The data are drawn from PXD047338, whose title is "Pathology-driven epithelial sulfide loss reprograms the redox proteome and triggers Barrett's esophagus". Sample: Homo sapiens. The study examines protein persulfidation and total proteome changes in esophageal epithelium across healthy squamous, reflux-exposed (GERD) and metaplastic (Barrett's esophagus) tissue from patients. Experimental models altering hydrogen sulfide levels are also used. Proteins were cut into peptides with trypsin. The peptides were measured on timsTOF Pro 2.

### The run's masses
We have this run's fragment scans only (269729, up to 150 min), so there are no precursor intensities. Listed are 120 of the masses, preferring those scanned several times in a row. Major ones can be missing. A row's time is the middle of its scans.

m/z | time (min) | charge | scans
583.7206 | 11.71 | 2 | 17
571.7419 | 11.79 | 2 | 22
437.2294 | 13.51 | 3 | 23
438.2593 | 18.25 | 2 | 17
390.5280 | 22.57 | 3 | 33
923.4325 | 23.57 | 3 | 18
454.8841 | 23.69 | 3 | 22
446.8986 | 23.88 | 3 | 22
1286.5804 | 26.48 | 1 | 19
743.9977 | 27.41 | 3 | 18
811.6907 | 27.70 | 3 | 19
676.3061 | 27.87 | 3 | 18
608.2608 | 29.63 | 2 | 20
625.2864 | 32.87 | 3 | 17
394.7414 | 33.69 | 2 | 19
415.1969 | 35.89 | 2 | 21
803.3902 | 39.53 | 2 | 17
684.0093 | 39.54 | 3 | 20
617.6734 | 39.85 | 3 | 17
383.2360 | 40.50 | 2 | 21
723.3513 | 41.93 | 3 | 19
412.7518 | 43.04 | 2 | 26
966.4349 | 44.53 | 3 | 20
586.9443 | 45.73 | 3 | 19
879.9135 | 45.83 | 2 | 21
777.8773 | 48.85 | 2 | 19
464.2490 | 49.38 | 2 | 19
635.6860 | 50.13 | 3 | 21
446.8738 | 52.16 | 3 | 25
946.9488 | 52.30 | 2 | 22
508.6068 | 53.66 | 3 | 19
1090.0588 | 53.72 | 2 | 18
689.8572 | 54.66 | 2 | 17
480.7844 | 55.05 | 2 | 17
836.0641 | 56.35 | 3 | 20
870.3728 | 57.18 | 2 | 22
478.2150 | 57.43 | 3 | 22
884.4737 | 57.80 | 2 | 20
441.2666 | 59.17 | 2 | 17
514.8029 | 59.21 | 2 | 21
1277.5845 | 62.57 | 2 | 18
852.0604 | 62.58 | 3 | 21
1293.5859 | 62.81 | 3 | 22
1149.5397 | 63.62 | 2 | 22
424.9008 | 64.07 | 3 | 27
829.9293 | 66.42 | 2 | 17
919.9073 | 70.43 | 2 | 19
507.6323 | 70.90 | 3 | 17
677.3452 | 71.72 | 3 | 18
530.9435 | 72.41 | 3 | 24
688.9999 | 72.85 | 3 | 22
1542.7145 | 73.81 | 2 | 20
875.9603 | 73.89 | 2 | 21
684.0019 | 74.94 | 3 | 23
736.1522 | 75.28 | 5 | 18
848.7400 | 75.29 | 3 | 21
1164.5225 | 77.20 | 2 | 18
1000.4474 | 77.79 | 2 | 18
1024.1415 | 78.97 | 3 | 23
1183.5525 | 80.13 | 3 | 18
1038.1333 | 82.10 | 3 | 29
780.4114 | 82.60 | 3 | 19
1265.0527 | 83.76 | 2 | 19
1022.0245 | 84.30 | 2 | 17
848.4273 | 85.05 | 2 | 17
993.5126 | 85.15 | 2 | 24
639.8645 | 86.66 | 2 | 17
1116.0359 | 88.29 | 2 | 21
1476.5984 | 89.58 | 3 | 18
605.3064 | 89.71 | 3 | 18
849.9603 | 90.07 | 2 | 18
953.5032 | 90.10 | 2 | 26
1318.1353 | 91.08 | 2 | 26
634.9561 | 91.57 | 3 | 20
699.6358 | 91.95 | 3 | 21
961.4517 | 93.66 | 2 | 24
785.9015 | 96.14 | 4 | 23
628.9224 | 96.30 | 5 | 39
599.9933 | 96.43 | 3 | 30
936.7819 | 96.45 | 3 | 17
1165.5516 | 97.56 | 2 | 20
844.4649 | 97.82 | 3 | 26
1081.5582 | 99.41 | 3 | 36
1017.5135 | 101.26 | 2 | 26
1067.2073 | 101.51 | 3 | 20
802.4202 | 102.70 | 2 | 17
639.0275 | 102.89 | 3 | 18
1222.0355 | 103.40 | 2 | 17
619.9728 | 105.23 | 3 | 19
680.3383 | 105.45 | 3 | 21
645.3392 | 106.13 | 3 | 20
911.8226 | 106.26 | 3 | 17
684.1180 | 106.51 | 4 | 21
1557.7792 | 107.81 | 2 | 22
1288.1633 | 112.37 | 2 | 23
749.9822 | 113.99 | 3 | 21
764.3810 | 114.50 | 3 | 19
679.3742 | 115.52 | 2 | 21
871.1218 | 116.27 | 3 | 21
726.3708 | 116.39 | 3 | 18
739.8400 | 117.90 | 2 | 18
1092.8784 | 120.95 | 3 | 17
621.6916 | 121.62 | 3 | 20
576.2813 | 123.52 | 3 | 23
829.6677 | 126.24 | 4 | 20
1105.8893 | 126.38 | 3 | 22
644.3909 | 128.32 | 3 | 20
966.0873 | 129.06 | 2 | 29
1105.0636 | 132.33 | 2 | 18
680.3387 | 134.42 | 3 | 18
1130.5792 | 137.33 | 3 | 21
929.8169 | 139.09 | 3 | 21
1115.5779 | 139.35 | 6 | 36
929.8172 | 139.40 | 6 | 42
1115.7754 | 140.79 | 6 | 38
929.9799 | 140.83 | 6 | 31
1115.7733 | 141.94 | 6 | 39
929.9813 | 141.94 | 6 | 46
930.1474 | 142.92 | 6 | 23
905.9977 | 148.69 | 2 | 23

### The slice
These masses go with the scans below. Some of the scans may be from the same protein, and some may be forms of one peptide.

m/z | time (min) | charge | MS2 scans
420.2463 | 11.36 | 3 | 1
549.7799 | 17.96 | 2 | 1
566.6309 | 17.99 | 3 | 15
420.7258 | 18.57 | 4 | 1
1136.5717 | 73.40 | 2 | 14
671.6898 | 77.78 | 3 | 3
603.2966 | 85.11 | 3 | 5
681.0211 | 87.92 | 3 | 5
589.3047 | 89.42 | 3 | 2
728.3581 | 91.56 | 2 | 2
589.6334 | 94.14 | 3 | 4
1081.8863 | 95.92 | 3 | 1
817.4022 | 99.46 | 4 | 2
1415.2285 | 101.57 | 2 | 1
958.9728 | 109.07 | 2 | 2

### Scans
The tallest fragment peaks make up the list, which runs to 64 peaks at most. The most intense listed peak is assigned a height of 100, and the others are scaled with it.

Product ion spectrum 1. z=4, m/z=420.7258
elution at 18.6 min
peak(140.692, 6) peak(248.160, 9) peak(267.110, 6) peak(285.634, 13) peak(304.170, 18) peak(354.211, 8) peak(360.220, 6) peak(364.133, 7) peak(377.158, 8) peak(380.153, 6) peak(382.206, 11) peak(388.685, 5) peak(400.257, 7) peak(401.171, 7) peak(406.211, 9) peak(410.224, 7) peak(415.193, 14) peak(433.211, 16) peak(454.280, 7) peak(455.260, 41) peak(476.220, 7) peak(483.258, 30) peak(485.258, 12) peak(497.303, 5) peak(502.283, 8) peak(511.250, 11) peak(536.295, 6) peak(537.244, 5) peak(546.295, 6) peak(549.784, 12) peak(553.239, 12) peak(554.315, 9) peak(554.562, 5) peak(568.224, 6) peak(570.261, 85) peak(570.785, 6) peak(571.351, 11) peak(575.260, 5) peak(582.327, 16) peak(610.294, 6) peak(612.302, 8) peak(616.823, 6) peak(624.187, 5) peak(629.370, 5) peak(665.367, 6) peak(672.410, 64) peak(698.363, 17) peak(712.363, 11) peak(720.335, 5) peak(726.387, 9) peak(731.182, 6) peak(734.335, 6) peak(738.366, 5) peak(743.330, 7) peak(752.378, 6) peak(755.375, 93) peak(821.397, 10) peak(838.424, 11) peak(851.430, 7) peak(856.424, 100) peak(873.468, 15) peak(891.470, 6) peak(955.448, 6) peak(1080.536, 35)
Fragment matches:
m/z 433.211: y3 +EER
m/z 570.261: y4 +H
m/z 285.634: y4++
m/z 698.363: y5 +K
m/z 755.375: y6 +G
m/z 856.424: y7 +T
m/z 485.258: y8++ +I
m/z 549.784: y9++ +E
m/z 483.258: b5
m/z 582.327: b6 +V
m/z 415.193: y3-H2O
m/z 553.239: y4-NH3
m/z 738.366: y6-NH3
m/z 838.424: y7-H2O
m/z 1080.536: y9-H2O
m/z 455.260: a5
m/z 267.110: HE internal
m/z 400.257: ITGK internal
Hits:
#1 T(-18.01)KDGVVEITGKHEER, probability 45%
#2 TKD(-18.01)GVVEITGKHEER, probability 40%
Too few site-determining ions to place the modification firmly.
Source protein: Heat shock protein beta-1 (HSPB1, P04792)

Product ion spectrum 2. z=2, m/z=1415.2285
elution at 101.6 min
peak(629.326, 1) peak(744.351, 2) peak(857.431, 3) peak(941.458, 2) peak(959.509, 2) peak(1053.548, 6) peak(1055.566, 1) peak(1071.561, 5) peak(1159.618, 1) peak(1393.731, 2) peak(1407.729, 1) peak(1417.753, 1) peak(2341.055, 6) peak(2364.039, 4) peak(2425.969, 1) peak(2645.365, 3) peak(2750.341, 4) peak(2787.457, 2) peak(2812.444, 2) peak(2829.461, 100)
Fragment matches:
m/z 629.326: y7
m/z 2645.365: y25
m/z 744.351: b7
m/z 857.431: b8 +I
m/z 1071.561: b10 +TI
m/z 941.458: b9-NH3
m/z 1053.548: b10-H2O
m/z 2829.461: prec
Hits:
#1 LATQSNEITIPVTFESRAQ(+0.98)LGGPEAAK, probability 30%
#2 LATQSNEITIPVTFESRAQLGGPEAAK picked at isotope +1, probability 15%
#3 LATQSNEITIPVTFESR(+0.98)AQLGGPEAAK, probability 10%
Source protein: Heat shock protein beta-1 (HSPB1, P04792), if the peptide is right

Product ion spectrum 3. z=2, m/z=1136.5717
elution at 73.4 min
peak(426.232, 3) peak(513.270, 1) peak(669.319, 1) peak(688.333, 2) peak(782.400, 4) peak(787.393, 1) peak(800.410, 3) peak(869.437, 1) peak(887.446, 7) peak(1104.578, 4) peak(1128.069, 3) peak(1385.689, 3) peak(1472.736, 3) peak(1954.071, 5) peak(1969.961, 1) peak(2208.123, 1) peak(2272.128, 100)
Fragment matches:
m/z 688.333: y6
m/z 787.393: y7 +V
m/z 1385.689: y13
m/z 1472.736: y14 +S
m/z 426.232: b4
m/z 513.270: b5 +S
m/z 800.410: b8 +SSL
m/z 887.446: b9 +S
m/z 669.319: b7-H2O
m/z 782.400: b8-H2O
m/z 869.437: b9-H2O
m/z 1128.069: prec-NH3++
m/z 2272.128: prec
Hits:
#1 PTQVSSSLSPEGTLTVEAPM(+15.99)PK, probability 65%
#2 PTQVSSSLSPEGTLTVEAP(+15.99)MPK, probability 10%
#3 PTQVSSSLSPEGTLTVEAPMP(+15.99)K, probability 10%
Too few site-determining ions to place the modification firmly.
Source protein: Heat shock protein beta-1 (HSPB1, P04792)

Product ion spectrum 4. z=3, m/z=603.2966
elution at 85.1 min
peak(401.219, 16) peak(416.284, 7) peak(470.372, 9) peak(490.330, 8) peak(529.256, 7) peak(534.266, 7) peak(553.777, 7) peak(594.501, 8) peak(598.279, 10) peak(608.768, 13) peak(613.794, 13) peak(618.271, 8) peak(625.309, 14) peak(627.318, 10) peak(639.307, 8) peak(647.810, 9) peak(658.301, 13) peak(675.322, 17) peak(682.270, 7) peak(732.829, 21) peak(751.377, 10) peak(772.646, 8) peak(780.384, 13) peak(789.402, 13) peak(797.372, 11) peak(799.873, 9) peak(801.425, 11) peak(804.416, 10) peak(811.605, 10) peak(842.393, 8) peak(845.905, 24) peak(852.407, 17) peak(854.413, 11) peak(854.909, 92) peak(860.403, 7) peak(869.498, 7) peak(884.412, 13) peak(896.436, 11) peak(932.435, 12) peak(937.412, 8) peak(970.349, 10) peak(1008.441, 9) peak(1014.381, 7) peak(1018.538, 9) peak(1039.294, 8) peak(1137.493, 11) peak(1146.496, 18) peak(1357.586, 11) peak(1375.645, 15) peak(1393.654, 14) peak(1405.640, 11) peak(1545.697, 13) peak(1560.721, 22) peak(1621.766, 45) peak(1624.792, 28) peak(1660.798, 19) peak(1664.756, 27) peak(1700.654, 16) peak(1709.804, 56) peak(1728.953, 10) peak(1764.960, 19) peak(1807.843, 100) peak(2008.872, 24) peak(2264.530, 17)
Fragment matches:
m/z 896.436: y8
m/z 647.810: y11++ +NHF
m/z 1393.654: y12 +V
m/z 1621.766: y14 +LD
m/z 854.909: y15++ +S
m/z 598.279: b11++
m/z 1375.645: y12-H2O
m/z 845.905: y15-H2O++
m/z 1545.697: b14-NH3
Hits:
#1 VSLDVNHFAPDELTVK + an aluminium ion in place of three protons (+23.958 Da) (site open), probability 30%
Source protein: Heat shock protein beta-1 (HSPB1, P04792), if the peptide is right

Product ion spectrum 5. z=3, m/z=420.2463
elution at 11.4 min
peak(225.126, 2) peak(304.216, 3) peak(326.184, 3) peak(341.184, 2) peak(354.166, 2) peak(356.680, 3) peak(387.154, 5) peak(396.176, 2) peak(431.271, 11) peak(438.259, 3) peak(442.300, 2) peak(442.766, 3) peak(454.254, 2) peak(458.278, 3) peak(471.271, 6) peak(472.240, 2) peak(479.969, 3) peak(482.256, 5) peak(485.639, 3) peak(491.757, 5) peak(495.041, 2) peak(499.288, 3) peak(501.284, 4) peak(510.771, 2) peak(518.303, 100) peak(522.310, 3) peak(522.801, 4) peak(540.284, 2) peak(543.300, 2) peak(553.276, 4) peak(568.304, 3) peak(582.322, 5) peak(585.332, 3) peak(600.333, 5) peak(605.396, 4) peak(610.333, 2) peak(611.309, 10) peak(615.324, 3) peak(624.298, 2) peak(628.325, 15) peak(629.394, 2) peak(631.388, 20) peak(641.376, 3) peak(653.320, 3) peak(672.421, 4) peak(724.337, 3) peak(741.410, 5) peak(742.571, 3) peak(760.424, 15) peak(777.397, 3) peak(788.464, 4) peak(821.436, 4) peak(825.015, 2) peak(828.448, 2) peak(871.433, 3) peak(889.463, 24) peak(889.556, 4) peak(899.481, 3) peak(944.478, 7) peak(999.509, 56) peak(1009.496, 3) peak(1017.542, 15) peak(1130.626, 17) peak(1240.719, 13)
Fragment matches:
m/z 431.271: y3 +QKR
m/z 518.303: y4 +S
m/z 631.388: y5 +I
m/z 760.424: y6 +E
m/z 889.463: y7 +E
m/z 1017.542: y8 +Q
m/z 1130.626: y9 +I
m/z 499.288: b4
m/z 628.325: b5 +E
m/z 741.410: b6 +I
m/z 828.448: b7 +S
m/z 501.284: y4-NH3
m/z 999.509: y8-H2O
m/z 482.256: b4-NH3
m/z 611.309: b5-NH3
m/z 600.333: a5
Hits:
#1 KIQEEISQKR, probability 90%
Source protein: Palmdelphin (PALMD, Q9NP74)

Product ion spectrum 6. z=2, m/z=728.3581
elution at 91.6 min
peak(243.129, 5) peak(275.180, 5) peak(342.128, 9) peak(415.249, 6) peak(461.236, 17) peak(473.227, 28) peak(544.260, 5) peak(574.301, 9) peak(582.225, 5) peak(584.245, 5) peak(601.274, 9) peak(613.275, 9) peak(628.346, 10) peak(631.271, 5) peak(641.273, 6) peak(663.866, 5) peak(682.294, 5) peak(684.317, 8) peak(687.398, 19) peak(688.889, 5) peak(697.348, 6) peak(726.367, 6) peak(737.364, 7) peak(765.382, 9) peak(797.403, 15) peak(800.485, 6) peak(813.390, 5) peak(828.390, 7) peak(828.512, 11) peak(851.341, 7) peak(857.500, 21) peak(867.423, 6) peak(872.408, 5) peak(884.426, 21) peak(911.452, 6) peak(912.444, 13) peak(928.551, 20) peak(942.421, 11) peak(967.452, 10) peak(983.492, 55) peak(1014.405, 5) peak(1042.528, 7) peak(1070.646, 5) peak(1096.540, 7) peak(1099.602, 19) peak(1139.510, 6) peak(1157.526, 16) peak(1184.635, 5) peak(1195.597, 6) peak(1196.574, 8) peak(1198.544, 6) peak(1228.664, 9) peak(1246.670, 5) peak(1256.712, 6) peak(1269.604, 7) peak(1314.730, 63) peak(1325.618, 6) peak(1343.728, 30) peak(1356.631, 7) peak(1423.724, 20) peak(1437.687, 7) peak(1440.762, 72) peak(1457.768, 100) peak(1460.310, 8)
Fragment matches:
m/z 473.227: y4
m/z 544.260: y5 +A
m/z 828.390: y7 +HF
m/z 942.421: y8 +N
m/z 1269.604: y11 +LDV
m/z 1356.631: y12 +S
m/z 765.382: b7
m/z 912.444: b8 +F
m/z 983.492: b9 +A
m/z 1195.597: b11 +PD
m/z 1139.510: y10-NH3
Hits:
#1 VSLDVNHFAPDEL, probability 99%
Source protein: Heat shock protein beta-1 (HSPB1, P04792)

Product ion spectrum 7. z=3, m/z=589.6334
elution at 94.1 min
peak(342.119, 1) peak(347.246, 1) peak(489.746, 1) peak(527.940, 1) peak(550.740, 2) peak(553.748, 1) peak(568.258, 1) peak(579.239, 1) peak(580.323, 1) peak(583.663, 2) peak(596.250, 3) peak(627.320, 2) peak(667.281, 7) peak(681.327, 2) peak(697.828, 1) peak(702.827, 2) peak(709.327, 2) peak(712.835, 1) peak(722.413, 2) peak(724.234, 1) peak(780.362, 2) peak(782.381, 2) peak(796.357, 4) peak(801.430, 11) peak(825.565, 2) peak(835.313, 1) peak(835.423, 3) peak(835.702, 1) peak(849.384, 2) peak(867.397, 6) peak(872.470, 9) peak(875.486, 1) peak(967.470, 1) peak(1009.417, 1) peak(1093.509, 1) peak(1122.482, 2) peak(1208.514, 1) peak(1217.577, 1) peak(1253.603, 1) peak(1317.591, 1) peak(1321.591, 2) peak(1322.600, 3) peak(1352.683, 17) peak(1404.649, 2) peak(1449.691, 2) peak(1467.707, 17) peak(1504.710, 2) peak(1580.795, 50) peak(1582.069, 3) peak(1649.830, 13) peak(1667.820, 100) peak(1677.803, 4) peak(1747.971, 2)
Fragment matches:
m/z 801.430: y7
m/z 872.470: y8 +A
m/z 1253.603: y11 +N(-17.03)HF
m/z 1352.683: y12 +V
m/z 1467.707: y13 +D
m/z 1580.795: y14 +L
m/z 1667.820: y15 +S
m/z 1449.691: y13-H2O
m/z 782.381: y14-NH3++
m/z 1649.830: y15-H2O
m/z 1504.710: b14-NH3
Hits:
#1 VSLDVN(-17.03)HFAPDELTVK, probability 40%
Source protein: Heat shock protein beta-1 (HSPB1, P04792), if the peptide is right

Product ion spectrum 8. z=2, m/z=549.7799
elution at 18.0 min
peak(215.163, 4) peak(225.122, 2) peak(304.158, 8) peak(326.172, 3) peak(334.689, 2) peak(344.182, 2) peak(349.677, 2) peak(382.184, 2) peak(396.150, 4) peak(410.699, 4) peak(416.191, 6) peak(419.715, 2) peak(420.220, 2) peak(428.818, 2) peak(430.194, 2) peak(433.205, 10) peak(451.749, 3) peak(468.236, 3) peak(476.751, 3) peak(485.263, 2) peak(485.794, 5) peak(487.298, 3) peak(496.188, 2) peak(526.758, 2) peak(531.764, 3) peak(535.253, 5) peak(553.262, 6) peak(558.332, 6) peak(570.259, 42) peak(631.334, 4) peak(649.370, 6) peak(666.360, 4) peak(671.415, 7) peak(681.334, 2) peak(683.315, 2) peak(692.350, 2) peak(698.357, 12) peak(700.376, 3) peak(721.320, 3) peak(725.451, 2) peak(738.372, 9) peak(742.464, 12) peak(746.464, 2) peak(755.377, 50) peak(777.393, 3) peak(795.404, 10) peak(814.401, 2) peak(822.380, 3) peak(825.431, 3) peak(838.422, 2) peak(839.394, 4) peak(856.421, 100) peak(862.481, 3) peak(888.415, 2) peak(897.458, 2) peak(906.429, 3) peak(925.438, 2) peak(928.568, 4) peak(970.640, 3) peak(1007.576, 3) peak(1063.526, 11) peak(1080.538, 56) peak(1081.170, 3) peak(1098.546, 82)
Fragment matches:
m/z 304.158: y2 +ER
m/z 433.205: y3 +E
m/z 570.259: y4 +H
m/z 698.357: y5 +K
m/z 349.677: y5++
m/z 755.377: y6 +G
m/z 856.421: y7 +T
m/z 485.263: y8++ +I
m/z 344.182: b3 +EIT
m/z 666.360: b6 +GKH
m/z 795.404: b7 +E
m/z 681.334: y5-NH3
m/z 838.422: y7-H2O
m/z 839.394: y7-NH3
m/z 419.715: y7-H2O++
m/z 476.751: y8-NH3++
m/z 225.122: b2-H2O
m/z 326.172: b3-H2O
m/z 777.393: b7-H2O
m/z 906.429: b8-H2O
m/z 1098.546: prec
m/z 396.150: HEE internal
Hits:
#1 EITGKHEER, probability 99%
Source protein: Heat shock protein beta-1 (HSPB1, P04792)

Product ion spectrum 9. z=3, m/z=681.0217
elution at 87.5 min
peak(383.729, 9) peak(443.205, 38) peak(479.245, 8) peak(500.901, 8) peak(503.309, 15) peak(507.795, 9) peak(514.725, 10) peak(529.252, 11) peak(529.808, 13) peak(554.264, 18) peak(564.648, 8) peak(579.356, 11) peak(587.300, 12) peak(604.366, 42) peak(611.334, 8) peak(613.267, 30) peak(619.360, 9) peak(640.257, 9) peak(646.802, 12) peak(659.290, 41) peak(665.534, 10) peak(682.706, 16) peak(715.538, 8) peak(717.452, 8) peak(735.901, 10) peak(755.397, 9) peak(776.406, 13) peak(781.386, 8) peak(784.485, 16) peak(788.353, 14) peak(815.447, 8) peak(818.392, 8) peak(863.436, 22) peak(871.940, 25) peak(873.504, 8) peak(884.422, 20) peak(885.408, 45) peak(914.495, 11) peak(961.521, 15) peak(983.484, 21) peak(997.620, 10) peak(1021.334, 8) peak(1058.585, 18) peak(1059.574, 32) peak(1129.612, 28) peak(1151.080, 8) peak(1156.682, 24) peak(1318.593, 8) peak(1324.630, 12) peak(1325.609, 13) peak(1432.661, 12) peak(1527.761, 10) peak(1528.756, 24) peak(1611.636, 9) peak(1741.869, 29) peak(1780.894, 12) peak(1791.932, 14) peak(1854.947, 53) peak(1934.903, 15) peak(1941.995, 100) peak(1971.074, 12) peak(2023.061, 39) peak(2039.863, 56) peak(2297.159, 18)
Against scan 6, the neutral mass is about 585.34 Da heavier. Shared peaks include scan 6's b9. Shifted by that mass: scan 6's y4 to 1058.585 (y9 here), y5 to 1129.612 (y10 here), y8 to 1527.761 (y13 here), y11 to 1854.947 (y16 here), y12 to 1941.995 (y17 here).
Fragment matches:
m/z 503.309: y4
m/z 604.366: y5 +T
m/z 717.452: y6 +L
m/z 961.521: y8 +DE
m/z 1058.585: y9 +P
m/z 1129.612: y10 +A
m/z 1527.761: y13 +NHF
m/z 1741.869: y15 +DV
m/z 1854.947: y16 +L
m/z 1941.995: y17 +S
m/z 983.484: b9
m/z 1324.630: b12 +PDE
m/z 755.397: y13-H2O++
Hits:
#1 VSLDVNHFAPDELTVK(+27.99)TK, probability 75%
#2 VSLDVNHFAPDELTVKTK(+27.99), probability 10%
Too few site-determining ions to place the modification firmly.
Source protein: Heat shock protein beta-1 (HSPB1, P04792)

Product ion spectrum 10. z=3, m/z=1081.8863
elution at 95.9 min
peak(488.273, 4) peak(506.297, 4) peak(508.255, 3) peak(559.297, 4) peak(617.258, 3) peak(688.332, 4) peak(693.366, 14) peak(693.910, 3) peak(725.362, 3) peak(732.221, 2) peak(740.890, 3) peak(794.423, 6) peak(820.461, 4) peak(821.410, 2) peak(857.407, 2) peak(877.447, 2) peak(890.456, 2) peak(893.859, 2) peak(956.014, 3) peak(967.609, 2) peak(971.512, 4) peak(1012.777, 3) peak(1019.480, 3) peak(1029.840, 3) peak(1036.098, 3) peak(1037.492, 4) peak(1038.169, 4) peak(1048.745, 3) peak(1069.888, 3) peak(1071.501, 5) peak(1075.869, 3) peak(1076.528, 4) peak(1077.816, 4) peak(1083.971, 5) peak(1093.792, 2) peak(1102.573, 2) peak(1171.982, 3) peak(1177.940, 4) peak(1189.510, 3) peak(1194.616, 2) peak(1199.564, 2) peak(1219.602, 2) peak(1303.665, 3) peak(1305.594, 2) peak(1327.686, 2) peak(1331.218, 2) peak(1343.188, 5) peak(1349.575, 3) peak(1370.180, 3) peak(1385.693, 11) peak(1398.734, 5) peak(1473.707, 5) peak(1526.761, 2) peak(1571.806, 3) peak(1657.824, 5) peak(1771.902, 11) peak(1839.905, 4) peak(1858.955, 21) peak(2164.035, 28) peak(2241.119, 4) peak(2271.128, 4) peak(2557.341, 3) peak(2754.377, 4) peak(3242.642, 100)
Fragment matches:
m/z 559.297: y5
m/z 688.332: y6 +E
m/z 1102.573: y10
m/z 1385.693: y13 +PEG
m/z 693.366: y13++
m/z 506.297: b4
m/z 971.512: b9
m/z 1571.806: b15
m/z 1771.902: b17 +SL
m/z 1858.955: b18 +S
m/z 1343.188: b26++
m/z 821.410: b16-NH3++
m/z 877.447: b17-H2O++
m/z 1370.180: b27-NH3++
m/z 1075.869: prec-H2O+++
Hits:
#1 KYTLPPGVDPTQ(+0.98)VSSSLSPEGTLTVEAPM(+15.99)PK, probability 60%
#2 KYTLPPGVDPTQ(+0.98)VSSSLSPEGTLTVEAP(+15.99)MPK, probability 10%
#3 KYTLPPGVDPTQ(+0.98)VSSSLSPEGTLTVEAPMP(+15.99)K, probability 10%
Too few site-determining ions to place the modification firmly.
Source protein: Heat shock protein beta-1 (HSPB1, P04792), if the peptide is right

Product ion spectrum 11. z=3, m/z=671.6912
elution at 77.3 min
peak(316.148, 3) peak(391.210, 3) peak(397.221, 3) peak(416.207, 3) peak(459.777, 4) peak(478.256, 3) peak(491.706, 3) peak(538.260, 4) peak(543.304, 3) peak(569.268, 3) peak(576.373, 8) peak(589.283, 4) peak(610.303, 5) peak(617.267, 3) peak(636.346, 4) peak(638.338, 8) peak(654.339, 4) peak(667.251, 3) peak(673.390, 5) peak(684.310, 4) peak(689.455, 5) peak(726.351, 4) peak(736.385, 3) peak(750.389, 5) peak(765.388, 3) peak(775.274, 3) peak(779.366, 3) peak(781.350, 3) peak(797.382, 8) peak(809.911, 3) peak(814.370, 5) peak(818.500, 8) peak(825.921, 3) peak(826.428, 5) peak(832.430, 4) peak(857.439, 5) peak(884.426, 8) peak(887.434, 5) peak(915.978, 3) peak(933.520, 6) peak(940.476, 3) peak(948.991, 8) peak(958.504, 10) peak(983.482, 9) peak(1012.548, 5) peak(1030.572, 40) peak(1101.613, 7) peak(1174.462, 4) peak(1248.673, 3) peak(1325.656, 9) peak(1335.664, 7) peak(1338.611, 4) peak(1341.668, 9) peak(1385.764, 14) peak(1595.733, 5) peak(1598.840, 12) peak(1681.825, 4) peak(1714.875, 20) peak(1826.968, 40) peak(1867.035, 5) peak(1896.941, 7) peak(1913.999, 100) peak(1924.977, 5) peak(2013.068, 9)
Against scan 6, the neutral mass is about 557.35 Da heavier. Shared peaks include that scan's b7 and b9. Shifted by that mass: scan 6's y4 to 1030.572 (y9 here), y5 to 1101.613 (y10 here), y7 to 1385.764 (y12 here), y11 to 1826.968 (y16 here), y12 to 1913.999 (y17 here).
Fragment matches:
m/z 576.373: y5
m/z 689.455: y6 +L
m/z 818.500: y7 +E
m/z 933.520: y8 +D
m/z 1030.572: y9 +P
m/z 1101.613: y10 +A
m/z 1248.673: y11 +F
m/z 1385.764: y12 +H
m/z 750.389: y13++ +N
m/z 1598.840: y14 +V
m/z 857.439: y15++ +D
m/z 1826.968: y16 +L
m/z 1913.999: y17 +S
m/z 765.388: b7
m/z 983.482: b9 +FA
m/z 1012.548: y9-H2O
m/z 1896.941: y17-NH3
m/z 948.991: y17-NH3++
m/z 589.283: b11-H2O++
m/z 2013.068: prec
m/z 316.148: SLD internal
Hits:
#1 VSLDVNHFAPDELTVKTK, probability 99%
Source protein: Heat shock protein beta-1 (HSPB1, P04792)

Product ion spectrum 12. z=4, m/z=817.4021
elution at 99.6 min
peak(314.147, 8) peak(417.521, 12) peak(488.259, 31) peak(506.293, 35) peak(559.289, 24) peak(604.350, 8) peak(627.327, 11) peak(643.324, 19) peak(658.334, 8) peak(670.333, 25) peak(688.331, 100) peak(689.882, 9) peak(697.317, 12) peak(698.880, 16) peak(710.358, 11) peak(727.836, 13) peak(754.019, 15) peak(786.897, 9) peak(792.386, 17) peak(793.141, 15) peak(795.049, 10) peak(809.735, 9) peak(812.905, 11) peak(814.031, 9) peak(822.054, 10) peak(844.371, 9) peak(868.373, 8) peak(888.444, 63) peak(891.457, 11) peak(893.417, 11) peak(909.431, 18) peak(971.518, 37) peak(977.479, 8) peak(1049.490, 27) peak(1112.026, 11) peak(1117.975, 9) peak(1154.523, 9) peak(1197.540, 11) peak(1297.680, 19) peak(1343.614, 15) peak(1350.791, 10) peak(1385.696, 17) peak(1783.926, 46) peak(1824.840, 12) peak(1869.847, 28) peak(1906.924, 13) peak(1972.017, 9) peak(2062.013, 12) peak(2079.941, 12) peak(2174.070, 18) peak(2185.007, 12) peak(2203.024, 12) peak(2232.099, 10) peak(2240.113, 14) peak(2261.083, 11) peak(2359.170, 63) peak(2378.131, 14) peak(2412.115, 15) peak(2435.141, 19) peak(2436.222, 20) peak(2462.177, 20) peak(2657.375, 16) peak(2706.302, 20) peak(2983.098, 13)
Fragment matches:
m/z 488.259: y4
m/z 559.289: y5 +A
m/z 688.331: y6 +E
m/z 888.444: y8 +TV
m/z 1049.490: y20++
m/z 506.293: b4
m/z 971.518: b9
m/z 1297.680: b12 +PTQ
m/z 698.880: b13++ +V
m/z 670.333: y6-H2O
m/z 2232.099: y22-CH4SO
m/z 1197.540: y23-NH3++
m/z 689.882: b13-H2O++
m/z 2462.177: b24-H2O
m/z 812.905: prec-H2O++++
Hits:
#1 KYTLPPGVDPTQVSSSLSPEGTLTVEAPM(+15.99)PK with an aluminium ion in place of three protons (+23.958 Da) (unlocalised), probability 30%
Source protein: Heat shock protein beta-1 (HSPB1, P04792), if the peptide is right

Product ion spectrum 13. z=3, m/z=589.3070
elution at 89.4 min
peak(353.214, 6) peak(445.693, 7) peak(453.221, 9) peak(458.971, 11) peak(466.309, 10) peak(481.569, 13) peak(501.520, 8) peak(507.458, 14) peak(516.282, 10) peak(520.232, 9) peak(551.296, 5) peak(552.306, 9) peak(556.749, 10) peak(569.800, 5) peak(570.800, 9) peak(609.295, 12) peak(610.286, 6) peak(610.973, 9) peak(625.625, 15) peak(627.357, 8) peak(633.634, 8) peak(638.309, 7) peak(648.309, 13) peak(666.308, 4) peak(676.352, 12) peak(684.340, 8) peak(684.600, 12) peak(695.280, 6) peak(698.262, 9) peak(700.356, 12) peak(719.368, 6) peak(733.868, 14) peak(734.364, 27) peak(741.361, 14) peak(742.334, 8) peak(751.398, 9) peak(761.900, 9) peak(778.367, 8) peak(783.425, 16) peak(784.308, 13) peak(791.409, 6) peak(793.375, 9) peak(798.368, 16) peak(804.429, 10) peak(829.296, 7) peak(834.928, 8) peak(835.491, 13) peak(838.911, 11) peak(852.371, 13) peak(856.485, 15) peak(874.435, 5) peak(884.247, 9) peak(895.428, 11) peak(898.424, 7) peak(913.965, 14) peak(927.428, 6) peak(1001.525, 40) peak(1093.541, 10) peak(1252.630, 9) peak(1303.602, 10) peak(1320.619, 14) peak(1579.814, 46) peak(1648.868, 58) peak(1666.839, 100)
Fragment matches:
m/z 783.425: y7
m/z 1001.525: y9 +FA
m/z 569.800: y10++ +H
m/z 1252.630: y11 +N
m/z 676.352: y12++ +V
m/z 733.868: y13++ +D
m/z 1579.814: y14 +L
m/z 1666.839: y15 +S
m/z 895.428: b8-NH3
m/z 453.221: HFAP internal
Hits:
#1 VSLDVNHFAPDELT(-18.01)VK, probability 35%
#2 VSLDVNHFAPD(-18.01)ELTVK, probability 30%
#3 VSLDVNHFAPDE(-18.01)LTVK, probability 20%
Too few site-determining ions to place the modification firmly.
Source protein: Heat shock protein beta-1 (HSPB1, P04792)

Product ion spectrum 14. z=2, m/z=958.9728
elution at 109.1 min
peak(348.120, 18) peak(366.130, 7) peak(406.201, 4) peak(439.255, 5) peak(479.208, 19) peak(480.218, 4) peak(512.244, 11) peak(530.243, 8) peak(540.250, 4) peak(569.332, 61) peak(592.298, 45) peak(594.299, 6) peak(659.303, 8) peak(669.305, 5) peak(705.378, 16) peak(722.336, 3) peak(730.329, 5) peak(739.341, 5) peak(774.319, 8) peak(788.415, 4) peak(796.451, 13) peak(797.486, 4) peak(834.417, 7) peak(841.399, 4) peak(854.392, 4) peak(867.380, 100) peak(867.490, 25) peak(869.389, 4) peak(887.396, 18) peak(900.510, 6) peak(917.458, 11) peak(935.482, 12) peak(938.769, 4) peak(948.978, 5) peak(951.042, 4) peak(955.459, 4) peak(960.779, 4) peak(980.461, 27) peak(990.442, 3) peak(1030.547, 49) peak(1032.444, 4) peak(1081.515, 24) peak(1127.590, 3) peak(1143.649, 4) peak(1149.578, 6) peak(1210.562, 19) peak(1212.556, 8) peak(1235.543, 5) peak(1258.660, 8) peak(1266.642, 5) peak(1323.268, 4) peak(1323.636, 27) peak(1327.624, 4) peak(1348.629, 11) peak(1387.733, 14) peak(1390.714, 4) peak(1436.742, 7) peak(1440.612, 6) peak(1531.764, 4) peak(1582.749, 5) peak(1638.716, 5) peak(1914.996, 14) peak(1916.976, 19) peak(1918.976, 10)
Fragment matches:
m/z 569.332: y5
m/z 796.451: y7 +NI
m/z 867.490: y8 +A
m/z 1030.547: y9 +Y
m/z 1143.649: y10 +I
m/z 1258.660: y11 +D
m/z 1387.733: y12 +E
m/z 530.243: b5
m/z 774.319: b7 +ED
m/z 887.396: b8 +I
m/z 1235.543: b11 +YAN
m/z 1348.629: b12 +I
m/z 512.244: b5-H2O
m/z 869.389: b8-H2O
m/z 1032.444: b9-H2O
m/z 439.255: IPDL internal
Hits:
#1 AEESIEDIYANIPDLPK, probability 99%
Source protein: Palmdelphin (PALMD, Q9NP74)
Likely interfering peptide: DSYLILETLPTEYDSR, charge 2, m/z 957.97; its peaks: b3 366.130, b5 592.298, b6 705.378, b7 834.417, y7 867.380, y8 980.461, y9 1081.515, y10 1210.562, y11 1323.636

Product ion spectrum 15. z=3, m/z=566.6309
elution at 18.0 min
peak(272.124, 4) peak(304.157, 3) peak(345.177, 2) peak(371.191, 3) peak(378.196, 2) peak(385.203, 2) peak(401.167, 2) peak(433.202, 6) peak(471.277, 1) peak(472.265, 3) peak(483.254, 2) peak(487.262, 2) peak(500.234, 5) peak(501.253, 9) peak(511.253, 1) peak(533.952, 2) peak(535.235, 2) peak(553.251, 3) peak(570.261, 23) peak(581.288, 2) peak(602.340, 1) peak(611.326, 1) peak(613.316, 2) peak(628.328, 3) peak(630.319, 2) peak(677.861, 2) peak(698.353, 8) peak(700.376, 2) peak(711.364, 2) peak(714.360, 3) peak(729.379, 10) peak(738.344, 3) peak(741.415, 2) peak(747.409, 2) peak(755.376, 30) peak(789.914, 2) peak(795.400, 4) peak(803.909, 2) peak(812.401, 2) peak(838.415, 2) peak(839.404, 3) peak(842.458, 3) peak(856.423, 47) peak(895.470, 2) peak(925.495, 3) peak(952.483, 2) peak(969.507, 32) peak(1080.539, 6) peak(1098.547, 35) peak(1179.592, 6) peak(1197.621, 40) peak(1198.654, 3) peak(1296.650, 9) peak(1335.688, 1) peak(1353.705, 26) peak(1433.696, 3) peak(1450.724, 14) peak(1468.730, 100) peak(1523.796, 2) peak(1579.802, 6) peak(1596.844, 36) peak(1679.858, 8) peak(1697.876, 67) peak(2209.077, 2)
Compared with scan 8, this peptide measures about 599.33 Da heavier. Recurring here: scan 8's y2, y3, y4, y5, y6 and y7.
Fragment matches:
m/z 304.157: y2 +ER
m/z 433.202: y3 +E
m/z 570.261: y4 +H
m/z 698.353: y5 +K
m/z 755.376: y6 +G
m/z 378.196: y6++
m/z 856.423: y7 +T
m/z 969.507: y8 +I
m/z 1098.547: y9 +E
m/z 1197.621: y10 +V
m/z 1353.705: y12 +GV
m/z 1468.730: y13 +D
m/z 1596.844: y14 +K
m/z 345.177: b3 +TKD
m/z 729.379: b7
m/z 842.458: b8 +I
m/z 738.344: y6-NH3
m/z 838.415: y7-H2O
m/z 839.404: y7-NH3
m/z 952.483: y8-NH3
m/z 1080.539: y9-H2O
m/z 1179.592: y10-H2O
m/z 1335.688: y12-H2O
m/z 1450.724: y13-H2O
m/z 1579.802: y14-NH3
m/z 789.914: y14-H2O++
m/z 483.254: b5-H2O
m/z 711.364: b7-H2O
m/z 925.495: b9-H2O
m/z 1697.876: prec
m/z 272.124: DGV internal
m/z 371.191: DGVV internal
Hits:
#1 TKDGVVEITGKHEER, probability 99%
Source protein: Heat shock protein beta-1 (HSPB1, P04792)

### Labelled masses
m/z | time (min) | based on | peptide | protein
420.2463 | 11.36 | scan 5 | KIQEEISQKR | PALMD
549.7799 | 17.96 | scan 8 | EITGKHEER | HSPB1
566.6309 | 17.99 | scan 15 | TKDGVVEITGKHEER | HSPB1
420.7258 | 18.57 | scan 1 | T(-18.01)KDGVVEITGKHEER (site uncertain) | HSPB1
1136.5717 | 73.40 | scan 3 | PTQVSSSLSPEGTLTVEAPM(+15.99)PK (site uncertain) | HSPB1
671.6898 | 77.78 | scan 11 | VSLDVNHFAPDELTVKTK | HSPB1
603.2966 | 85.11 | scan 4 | VSLDVNHFAPDELTVK with an aluminium ion in place of three protons (+23.958 Da); the site is not settled (only a guess) | HSPB1, if the peptide is right
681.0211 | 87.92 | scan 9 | VSLDVNHFAPDELTVK(+27.99)TK (site uncertain) | HSPB1
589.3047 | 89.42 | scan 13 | VSLDVNHFAPDELT(-18.01)VK (site uncertain) | HSPB1
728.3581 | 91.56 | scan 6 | VSLDVNHFAPDEL | HSPB1
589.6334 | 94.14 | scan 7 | VSLDVN(-17.03)HFAPDELTVK (only a guess) | HSPB1, if the peptide is right
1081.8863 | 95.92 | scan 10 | KYTLPPGVDPTQ(+0.98)VSSSLSPEGTLTVEAPM(+15.99)PK (uncertain) | HSPB1, if the peptide is right
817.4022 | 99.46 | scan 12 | KYTLPPGVDPTQVSSSLSPEGTLTVEAPM(+15.99)PK, carrying an aluminium ion in place of three protons (+23.958 Da) at an undetermined site (only a guess) | HSPB1, if the peptide is right
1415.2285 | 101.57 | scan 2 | LATQSNEITIPVTFESRAQ(+0.98)LGGPEAAK (only a guess) | HSPB1, if the peptide is right
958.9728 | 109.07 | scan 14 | AEESIEDIYANIPDLPK | PALMD

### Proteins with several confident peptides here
- Scans 1, 3, 6, 8, 9, 11, 13 and 15: 6 peptides of Heat shock protein beta-1 (HSPB1, P04792). These scans cover residues 97-127 and 150-171 of its 205 residues. Scans 2, 4, 7, 10 and 12 may belong here too.
- Scans 5 and 14: 2 peptides of Palmdelphin (PALMD, Q9NP74). These scans cover residues 19-28 and 132-148 of its 551 residues.